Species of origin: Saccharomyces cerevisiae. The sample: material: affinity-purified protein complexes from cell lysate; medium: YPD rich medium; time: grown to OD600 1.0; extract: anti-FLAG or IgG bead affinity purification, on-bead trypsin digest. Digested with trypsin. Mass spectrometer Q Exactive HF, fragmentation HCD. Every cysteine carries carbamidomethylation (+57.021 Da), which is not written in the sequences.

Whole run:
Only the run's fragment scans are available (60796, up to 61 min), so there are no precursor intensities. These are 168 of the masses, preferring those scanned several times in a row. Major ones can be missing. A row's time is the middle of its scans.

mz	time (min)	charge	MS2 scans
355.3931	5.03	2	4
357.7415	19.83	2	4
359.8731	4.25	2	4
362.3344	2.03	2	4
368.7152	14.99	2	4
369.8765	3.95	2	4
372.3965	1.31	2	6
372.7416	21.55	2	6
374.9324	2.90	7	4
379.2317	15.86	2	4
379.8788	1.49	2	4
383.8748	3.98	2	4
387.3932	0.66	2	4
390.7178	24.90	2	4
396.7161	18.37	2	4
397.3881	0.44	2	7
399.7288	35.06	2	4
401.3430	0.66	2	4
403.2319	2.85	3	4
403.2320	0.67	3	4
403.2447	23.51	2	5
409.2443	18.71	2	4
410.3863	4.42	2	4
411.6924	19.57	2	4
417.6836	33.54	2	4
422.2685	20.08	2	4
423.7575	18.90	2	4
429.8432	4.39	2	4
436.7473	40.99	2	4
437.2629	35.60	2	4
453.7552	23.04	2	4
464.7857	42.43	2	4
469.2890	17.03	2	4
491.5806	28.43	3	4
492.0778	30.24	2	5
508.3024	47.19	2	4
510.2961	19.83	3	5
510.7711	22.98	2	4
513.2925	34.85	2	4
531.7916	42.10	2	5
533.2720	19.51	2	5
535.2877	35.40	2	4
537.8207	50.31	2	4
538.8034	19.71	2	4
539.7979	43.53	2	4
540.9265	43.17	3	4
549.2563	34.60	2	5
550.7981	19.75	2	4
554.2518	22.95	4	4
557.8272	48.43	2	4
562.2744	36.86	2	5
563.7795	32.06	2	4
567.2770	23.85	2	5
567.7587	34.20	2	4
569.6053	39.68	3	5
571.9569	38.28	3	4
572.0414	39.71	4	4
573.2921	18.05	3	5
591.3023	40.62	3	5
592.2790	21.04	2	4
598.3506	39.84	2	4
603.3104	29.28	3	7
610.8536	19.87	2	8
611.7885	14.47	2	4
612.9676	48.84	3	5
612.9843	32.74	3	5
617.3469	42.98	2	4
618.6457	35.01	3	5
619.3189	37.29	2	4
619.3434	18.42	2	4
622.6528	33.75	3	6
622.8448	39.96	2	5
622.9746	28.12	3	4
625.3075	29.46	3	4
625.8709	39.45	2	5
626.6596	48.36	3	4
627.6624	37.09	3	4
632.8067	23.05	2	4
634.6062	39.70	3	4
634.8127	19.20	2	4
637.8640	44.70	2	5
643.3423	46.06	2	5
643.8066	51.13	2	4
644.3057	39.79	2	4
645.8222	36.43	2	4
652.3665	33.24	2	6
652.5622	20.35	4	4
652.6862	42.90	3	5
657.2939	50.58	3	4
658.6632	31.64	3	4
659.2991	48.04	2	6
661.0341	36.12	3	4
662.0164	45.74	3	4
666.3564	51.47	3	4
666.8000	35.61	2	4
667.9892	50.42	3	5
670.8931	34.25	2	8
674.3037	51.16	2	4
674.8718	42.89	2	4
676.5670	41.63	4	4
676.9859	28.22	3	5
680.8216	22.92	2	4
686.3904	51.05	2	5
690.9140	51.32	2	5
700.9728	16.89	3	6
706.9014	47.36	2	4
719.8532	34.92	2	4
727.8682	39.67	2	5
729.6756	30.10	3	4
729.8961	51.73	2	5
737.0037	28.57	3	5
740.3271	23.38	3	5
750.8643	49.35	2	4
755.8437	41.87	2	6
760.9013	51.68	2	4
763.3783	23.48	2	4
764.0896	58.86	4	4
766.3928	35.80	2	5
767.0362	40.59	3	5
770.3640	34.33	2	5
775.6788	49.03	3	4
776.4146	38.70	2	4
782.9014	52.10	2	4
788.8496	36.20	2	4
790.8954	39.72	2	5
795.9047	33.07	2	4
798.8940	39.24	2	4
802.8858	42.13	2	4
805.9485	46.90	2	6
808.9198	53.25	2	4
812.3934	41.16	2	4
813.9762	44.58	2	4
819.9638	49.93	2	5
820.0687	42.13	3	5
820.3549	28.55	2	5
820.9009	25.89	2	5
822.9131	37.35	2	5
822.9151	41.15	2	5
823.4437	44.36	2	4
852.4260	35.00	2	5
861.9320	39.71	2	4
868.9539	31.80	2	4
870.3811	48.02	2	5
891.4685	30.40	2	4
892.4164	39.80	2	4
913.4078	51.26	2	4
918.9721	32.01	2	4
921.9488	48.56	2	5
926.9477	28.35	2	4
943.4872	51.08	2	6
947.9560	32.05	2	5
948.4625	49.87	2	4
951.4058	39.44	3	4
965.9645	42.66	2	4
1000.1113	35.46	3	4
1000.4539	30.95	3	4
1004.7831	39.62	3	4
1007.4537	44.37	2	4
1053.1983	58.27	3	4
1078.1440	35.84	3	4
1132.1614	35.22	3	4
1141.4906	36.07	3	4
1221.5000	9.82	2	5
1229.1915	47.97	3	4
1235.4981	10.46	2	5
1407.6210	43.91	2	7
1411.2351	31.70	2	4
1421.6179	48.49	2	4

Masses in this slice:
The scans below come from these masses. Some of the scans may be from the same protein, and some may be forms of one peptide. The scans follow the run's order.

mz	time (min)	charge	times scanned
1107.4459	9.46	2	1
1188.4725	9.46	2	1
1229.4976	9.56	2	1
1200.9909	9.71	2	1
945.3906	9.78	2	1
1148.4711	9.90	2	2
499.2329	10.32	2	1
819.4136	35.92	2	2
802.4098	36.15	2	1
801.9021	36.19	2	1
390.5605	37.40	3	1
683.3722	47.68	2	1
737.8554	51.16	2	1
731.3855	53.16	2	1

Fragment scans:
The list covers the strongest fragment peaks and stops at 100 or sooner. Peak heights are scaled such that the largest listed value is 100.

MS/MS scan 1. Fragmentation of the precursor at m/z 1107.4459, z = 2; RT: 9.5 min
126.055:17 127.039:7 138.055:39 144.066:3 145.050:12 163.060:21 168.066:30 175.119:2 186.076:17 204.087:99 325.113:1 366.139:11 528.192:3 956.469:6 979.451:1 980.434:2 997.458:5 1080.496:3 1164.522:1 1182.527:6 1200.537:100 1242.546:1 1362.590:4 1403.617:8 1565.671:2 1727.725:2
Possible peptides: not identified

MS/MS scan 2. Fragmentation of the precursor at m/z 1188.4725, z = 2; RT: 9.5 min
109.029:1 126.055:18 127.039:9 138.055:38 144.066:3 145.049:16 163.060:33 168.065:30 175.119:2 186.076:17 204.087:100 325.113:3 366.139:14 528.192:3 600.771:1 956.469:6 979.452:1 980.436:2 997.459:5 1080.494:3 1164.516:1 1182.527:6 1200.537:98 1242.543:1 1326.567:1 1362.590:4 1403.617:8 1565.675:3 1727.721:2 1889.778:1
Possible peptides: not identified

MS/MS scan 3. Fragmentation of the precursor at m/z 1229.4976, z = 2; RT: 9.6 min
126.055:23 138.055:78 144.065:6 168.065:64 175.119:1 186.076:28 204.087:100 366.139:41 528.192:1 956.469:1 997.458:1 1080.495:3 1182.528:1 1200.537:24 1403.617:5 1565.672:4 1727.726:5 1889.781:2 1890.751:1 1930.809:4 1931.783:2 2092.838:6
Possible peptides: unknown

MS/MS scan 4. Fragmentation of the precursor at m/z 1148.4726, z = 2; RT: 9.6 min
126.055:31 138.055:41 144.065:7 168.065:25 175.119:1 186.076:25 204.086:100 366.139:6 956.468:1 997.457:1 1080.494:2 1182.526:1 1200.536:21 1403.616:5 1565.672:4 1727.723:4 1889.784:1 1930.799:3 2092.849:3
Possible peptides: no peptide assigned

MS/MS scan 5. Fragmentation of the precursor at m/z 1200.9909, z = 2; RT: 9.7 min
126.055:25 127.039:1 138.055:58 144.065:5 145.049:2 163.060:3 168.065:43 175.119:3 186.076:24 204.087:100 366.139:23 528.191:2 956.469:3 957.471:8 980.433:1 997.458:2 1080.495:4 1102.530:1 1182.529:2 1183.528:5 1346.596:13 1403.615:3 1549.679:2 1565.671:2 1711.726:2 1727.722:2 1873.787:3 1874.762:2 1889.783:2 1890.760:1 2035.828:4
Possible peptides: not identified

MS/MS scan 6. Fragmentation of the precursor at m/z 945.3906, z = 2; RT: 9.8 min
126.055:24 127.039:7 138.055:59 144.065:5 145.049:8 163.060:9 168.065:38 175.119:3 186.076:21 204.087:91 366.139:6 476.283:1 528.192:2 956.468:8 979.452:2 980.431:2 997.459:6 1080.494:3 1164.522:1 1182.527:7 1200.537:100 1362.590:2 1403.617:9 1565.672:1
Possible peptides:
* EDYN[Glycan:HexNAc2Hex3]STLR (90%)
Fragment annotation: [(138.055, "HexNAc fragment oxonium"), (144.065, "HexNAc fragment oxonium"), (168.065, "HexNAc-2H2O oxonium"), (175.119, "y1"), (186.076, "HexNAc-H2O oxonium"), (204.087, "HexNAc oxonium"), (366.139, "HexHexNAc oxonium"), (476.283, "y4"), (528.192, "Hex2HexNAc oxonium"), (997.459, "Y0"), (1200.537, "Y1"), (1403.617, "Y2"), (1565.672, "Y3")]

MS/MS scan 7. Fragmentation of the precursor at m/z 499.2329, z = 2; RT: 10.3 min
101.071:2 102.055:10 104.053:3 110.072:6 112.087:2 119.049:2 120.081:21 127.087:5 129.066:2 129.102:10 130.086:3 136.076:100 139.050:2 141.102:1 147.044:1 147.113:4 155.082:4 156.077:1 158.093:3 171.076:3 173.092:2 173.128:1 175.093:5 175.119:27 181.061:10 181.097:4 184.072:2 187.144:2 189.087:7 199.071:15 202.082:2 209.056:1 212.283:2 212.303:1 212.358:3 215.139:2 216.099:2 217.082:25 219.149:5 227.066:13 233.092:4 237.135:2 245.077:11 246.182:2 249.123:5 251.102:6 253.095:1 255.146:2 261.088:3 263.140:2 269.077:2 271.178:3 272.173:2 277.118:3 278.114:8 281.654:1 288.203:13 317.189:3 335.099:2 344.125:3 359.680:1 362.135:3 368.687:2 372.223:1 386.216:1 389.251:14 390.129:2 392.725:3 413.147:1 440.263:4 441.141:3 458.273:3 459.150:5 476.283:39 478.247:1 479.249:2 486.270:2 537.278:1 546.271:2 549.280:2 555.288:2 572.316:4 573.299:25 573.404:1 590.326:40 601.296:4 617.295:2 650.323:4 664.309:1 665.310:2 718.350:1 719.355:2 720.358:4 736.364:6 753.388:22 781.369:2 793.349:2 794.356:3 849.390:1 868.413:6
Possible peptides:
* EDYNSTIR (95%)
Fragment annotation: [(102.055, "a1"), (112.087, "R-NH3 immonium"), (136.076, "Y immonium"), (158.093, "y1-NH3"), (171.076, "internal-ST-H2O"), (175.119, "y1"), (184.072, "internal-NS-H2O"), (187.144, "internal-TI-CO"), (189.087, "internal-ST"), (202.082, "internal-NS"), (215.139, "internal-TI"), (217.082, "a2"), (227.066, "b2-H2O"), (245.077, "b2"), (271.178, "y2-NH3"), (278.114, "internal-YN"), (288.203, "y2"), (368.687, "y6-NH3++"), (372.223, "y3-NH3"), (389.251, "y3"), (390.129, "b3-H2O"), (458.273, "y4-H2O"), (476.283, "y4"), (572.316, "y5-H2O"), (573.299, "y5-NH3"), (590.326, "y5"), (736.364, "y6-NH3"), (753.388, "y6"), (868.413, "y7")]

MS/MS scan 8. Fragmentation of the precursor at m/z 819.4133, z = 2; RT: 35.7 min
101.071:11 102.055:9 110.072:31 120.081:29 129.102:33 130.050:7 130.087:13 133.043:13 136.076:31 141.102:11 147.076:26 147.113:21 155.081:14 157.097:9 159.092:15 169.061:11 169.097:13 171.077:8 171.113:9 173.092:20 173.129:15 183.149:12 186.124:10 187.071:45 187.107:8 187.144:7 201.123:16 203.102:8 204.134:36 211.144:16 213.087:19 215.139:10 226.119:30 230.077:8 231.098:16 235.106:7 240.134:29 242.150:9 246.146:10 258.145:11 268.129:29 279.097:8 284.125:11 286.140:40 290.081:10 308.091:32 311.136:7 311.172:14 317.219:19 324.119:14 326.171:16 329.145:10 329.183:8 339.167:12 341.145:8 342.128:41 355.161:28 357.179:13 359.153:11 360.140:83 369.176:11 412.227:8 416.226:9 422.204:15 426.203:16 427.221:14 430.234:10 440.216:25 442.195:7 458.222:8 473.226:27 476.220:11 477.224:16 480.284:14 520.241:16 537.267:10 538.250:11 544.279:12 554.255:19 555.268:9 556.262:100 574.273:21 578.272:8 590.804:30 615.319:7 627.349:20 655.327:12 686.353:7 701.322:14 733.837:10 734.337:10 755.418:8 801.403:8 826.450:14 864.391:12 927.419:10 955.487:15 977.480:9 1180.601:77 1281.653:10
Possible peptides:
* EGVATPQEAQFYLGK (99%)
Source protein: Large ribosomal subunit protein eL33B (RPL33B, P41056)
Fragment annotation: [(101.071, "Q immonium"), (102.055, "a1"), (120.081, "F immonium"), (129.102, "y1-H2O"), (130.087, "y1-NH3"), (136.076, "Y immonium"), (147.113, "y1"), (169.061, "b2-H2O"), (186.124, "y2-H2O"), (187.071, "b2"), (187.107, "y2-NH3"), (204.134, "y2"), (258.145, "a3"), (268.129, "b3-H2O"), (286.140, "b3"), (311.136, "internal-QEA-H2O"), (317.219, "y3"), (329.145, "internal-QEA"), (329.183, "a4"), (339.167, "b4-H2O"), (355.161, "internal-PQE"), (357.179, "b4"), (440.216, "b5-H2O"), (458.222, "b5"), (480.284, "y4"), (537.267, "b6-H2O"), (554.255, "internal-PQEAQ"), (590.804, "y10++"), (627.349, "y5"), (701.322, "internal-PQEAQF"), (755.418, "y6"), (826.450, "y7"), (955.487, "y8"), (1180.601, "y10"), (1281.653, "y11")]

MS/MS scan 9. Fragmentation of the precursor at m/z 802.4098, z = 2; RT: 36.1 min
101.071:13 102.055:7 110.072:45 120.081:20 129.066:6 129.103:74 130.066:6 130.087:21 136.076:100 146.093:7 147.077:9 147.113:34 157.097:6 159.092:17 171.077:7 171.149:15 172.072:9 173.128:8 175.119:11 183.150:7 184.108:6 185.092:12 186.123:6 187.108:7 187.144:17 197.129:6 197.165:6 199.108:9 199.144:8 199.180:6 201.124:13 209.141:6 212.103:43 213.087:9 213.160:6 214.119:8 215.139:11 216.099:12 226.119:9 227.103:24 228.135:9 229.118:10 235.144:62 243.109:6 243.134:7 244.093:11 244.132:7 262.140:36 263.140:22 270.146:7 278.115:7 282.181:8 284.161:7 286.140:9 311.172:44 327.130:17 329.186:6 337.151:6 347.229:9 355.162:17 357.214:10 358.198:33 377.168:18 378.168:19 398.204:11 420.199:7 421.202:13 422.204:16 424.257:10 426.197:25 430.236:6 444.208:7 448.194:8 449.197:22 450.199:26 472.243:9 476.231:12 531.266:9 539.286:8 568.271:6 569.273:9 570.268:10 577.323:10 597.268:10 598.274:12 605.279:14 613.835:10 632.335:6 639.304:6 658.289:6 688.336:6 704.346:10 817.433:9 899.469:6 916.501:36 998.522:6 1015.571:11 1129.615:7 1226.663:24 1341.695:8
Possible peptides:
* KLDDQWLVEVDDK picked at isotope +1 (90%)
Source protein: Regulator of ribosome biosynthesis (RRS1, Q08746)
Fragment annotation: [(101.071, "Q immonium"), (102.055, "E immonium"), (129.103, "y1-H2O"), (130.087, "y1-NH3"), (147.113, "y1"), (159.092, "W immonium"), (244.132, "y2-H2O"), (262.140, "y2"), (357.214, "b3"), (377.168, "y3"), (472.243, "b4"), (476.231, "y4"), (605.279, "y5"), (613.835, "b10++"), (704.346, "y6"), (817.433, "y7"), (899.469, "b7"), (998.522, "b8"), (1226.663, "b10"), (1341.695, "b11")]

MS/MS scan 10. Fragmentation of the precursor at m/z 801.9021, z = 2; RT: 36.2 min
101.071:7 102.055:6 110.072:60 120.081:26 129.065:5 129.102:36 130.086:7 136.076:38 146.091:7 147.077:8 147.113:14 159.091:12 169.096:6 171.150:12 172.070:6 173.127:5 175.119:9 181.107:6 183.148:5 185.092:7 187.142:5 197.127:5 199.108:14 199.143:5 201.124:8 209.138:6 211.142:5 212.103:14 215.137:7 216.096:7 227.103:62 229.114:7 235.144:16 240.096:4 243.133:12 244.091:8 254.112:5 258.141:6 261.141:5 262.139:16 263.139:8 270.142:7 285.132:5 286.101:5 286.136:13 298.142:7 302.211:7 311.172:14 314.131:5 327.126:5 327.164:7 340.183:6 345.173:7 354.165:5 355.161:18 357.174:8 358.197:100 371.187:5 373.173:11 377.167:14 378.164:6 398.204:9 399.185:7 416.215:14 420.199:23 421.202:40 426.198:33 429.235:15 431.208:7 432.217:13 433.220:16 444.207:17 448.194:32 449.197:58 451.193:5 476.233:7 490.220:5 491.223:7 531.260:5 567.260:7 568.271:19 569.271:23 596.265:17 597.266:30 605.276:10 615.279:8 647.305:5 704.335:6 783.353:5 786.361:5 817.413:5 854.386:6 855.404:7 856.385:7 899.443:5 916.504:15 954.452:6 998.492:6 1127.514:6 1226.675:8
Possible peptides:
* KLDDQWLVEVDDK (90%)
Source protein: Regulator of ribosome biosynthesis (RRS1, Q08746)
Fragment annotation: [(101.071, "Q immonium"), (102.055, "E immonium"), (129.102, "y1-H2O"), (130.086, "y1-NH3"), (147.113, "y1"), (159.091, "W immonium"), (262.139, "y2"), (340.183, "b3-NH3"), (377.167, "y3"), (476.233, "y4"), (605.276, "y5"), (615.279, "y10-NH3++"), (704.335, "y6")]

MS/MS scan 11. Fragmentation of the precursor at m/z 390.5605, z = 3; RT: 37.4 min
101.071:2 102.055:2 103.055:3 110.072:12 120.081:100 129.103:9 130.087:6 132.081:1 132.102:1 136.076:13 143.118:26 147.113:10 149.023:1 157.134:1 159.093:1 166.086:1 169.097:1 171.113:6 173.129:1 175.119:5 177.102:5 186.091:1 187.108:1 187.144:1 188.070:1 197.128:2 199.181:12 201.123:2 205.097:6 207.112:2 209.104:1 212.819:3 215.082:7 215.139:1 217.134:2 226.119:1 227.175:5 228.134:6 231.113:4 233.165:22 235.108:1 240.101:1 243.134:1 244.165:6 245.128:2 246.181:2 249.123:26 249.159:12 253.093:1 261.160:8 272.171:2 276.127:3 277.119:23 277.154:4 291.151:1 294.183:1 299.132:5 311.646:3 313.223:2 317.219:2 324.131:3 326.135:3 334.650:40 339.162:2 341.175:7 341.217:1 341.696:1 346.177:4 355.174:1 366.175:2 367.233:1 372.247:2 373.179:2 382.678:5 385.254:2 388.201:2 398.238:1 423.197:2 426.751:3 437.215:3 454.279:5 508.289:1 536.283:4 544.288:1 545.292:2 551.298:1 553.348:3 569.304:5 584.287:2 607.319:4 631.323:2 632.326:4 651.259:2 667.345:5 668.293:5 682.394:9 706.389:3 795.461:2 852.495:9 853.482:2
Possible peptides:
* FGLGLLDHAVK (99%)
Source protein: Protein MSN5 (MSN5, P52918)
Fragment annotation: [(110.072, "H immonium"), (120.081, "F immonium"), (129.103, "y1-H2O"), (130.087, "y1-NH3"), (147.113, "y1"), (177.102, "a2"), (205.097, "b2"), (228.134, "internal-GLG"), (246.181, "y2"), (317.219, "y3"), (324.131, "internal-DHA"), (341.217, "internal-GLGL"), (341.696, "y6++"), (366.175, "internal-LDH"), (398.238, "y7++"), (423.197, "internal-DHAV"), (426.751, "y8++"), (437.215, "internal-LDHA"), (454.279, "y4"), (551.298, "y5-H2O"), (569.304, "y5"), (682.394, "y6"), (852.495, "y8")]

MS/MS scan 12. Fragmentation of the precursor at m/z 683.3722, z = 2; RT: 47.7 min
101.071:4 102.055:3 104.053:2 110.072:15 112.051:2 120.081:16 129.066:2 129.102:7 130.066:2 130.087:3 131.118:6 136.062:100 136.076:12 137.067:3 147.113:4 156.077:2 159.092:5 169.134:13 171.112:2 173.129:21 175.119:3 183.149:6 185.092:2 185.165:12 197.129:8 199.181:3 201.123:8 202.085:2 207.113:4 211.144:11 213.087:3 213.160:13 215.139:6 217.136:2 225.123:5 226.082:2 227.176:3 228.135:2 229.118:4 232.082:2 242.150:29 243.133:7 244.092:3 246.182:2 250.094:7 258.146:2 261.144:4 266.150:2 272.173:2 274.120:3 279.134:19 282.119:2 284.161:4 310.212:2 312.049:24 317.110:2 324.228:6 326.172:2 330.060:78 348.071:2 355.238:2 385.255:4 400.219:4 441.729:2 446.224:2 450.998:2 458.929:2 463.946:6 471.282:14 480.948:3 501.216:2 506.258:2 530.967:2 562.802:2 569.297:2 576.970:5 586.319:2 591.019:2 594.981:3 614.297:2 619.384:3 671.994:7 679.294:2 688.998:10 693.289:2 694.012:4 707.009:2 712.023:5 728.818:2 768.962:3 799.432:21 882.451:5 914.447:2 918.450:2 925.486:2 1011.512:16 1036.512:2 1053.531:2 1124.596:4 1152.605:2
Possible peptides:
* LQLPDPTTDLPR (85%)
Source protein: Regulator of ribosome biosynthesis (RRS1, Q08746)
Fragment annotation: [(101.071, "Q immonium"), (175.119, "y1"), (225.123, "b2-NH3"), (242.150, "b2"), (272.173, "y2"), (355.238, "b3"), (385.255, "y3"), (400.219, "y7++"), (506.258, "y9++"), (562.802, "y10++"), (799.432, "y7"), (1011.512, "y9"), (1124.596, "y10")]

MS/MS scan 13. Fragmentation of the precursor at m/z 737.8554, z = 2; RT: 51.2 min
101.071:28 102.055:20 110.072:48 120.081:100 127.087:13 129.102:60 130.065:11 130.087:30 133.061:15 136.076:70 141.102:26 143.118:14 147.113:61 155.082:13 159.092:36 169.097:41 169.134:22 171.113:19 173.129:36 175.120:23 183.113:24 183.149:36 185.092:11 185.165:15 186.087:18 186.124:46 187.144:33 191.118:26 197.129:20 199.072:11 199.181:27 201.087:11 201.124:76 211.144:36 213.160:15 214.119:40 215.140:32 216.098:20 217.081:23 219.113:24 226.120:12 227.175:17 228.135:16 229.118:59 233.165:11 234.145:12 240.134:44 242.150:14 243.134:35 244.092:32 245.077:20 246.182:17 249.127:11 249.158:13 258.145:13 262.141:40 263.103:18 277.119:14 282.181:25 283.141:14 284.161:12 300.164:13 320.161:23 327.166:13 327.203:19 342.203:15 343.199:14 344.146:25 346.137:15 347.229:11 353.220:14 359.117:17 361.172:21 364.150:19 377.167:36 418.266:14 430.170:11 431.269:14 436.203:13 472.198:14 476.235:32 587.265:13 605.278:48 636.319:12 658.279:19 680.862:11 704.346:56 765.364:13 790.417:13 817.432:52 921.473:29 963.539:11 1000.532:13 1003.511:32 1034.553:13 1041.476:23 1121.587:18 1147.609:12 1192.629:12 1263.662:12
Against scan 10, this peptide measures about 128.09 Da lighter. The peaks in common include that scan's y1, y2, y3, y4, y5 and y6.
Possible peptides:
* LDDQWLVEVDDK (99%)
Source protein: Regulator of ribosome biosynthesis (RRS1, Q08746)
Fragment annotation: [(101.071, "Q immonium"), (102.055, "E immonium"), (129.102, "y1-H2O"), (130.087, "y1-NH3"), (147.113, "y1"), (159.092, "W immonium"), (201.124, "a2"), (229.118, "b2"), (262.141, "y2"), (342.203, "internal-LVE"), (344.146, "b3"), (377.167, "y3"), (430.170, "internal-DQW"), (476.235, "y4"), (587.265, "y5-H2O"), (605.278, "y5"), (658.279, "b5"), (704.346, "y6"), (817.432, "y7"), (1003.511, "y8")]

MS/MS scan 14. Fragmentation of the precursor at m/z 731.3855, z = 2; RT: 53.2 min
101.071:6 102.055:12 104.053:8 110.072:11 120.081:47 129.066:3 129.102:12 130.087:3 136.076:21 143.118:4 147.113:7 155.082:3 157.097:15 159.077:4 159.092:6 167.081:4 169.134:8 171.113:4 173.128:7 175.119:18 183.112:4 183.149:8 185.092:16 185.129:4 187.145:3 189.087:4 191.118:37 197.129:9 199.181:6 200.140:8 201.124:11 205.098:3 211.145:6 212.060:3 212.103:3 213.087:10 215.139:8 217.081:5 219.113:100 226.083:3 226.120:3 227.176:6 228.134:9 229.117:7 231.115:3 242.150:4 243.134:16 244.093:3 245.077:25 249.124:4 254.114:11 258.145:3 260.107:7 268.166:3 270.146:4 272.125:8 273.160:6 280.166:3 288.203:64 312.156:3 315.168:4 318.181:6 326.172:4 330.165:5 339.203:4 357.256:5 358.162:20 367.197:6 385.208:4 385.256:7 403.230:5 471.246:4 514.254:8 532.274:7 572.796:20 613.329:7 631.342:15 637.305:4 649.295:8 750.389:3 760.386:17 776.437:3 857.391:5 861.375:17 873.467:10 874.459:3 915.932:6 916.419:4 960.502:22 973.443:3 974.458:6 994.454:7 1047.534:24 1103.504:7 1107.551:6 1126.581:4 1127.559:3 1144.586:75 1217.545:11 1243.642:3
Possible peptides:
* FAVPSSLEVEDLR (99%)
Source protein: Protein BZZ1 (BZZ1, P38822)
Fragment annotation: [(102.055, "E immonium"), (120.081, "F immonium"), (143.118, "internal-AV-CO"), (157.097, "internal-PS-CO"), (167.081, "internal-PS-H2O"), (169.134, "internal-VP-CO"), (171.113, "internal-AV"), (173.128, "internal-SL-CO"), (175.119, "y1"), (183.112, "internal-SL-H2O"), (185.092, "internal-PS"), (191.118, "a2"), (197.129, "internal-VP"), (201.124, "internal-SL"), (215.139, "internal-LE-CO"), (217.081, "internal-ED-CO"), (219.113, "b2"), (229.117, "internal-EV"), (243.134, "internal-LE"), (245.077, "internal-ED"), (254.114, "internal-PSS-H2O"), (268.166, "internal-AVP"), (272.125, "internal-PSS"), (288.203, "y2"), (312.156, "internal-SLE-H2O"), (318.181, "b3"), (330.165, "internal-SLE"), (358.162, "internal-EVE"), (385.208, "internal-PSSL"), (403.230, "y3"), (471.246, "internal-LEVE"), (514.254, "internal-PSSLE"), (532.274, "y4"), (572.796, "y10++"), (613.329, "y5-H2O"), (631.342, "y5"), (760.386, "y6"), (873.467, "y7"), (960.502, "y8"), (1047.534, "y9"), (1126.581, "y10-H2O"), (1127.559, "y10-NH3"), (1144.586, "y10")]

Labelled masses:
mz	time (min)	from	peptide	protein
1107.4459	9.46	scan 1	no label	-
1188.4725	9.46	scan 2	no label	-
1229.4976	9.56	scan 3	no label	-
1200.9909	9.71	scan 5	no label	-
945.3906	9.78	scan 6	EDYN[Glycan:HexNAc2Hex3]STLR	-
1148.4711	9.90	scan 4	no label	-
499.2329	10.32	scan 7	EDYNSTIR	-
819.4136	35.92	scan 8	EGVATPQEAQFYLGK	RPL33B
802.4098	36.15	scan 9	KLDDQWLVEVDDK picked at isotope +1	RRS1
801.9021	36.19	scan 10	KLDDQWLVEVDDK	RRS1
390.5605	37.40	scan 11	FGLGLLDHAVK	MSN5
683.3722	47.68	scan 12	LQLPDPTTDLPR	RRS1
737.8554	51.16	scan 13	LDDQWLVEVDDK	RRS1
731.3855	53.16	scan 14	FAVPSSLEVEDLR	BZZ1

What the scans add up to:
- Scans 9, 10, 12 and 13: 3 peptides of Regulator of ribosome biosynthesis (RRS1, Q08746). These scans cover residues 90-101 and 153-165 of its 203 residues.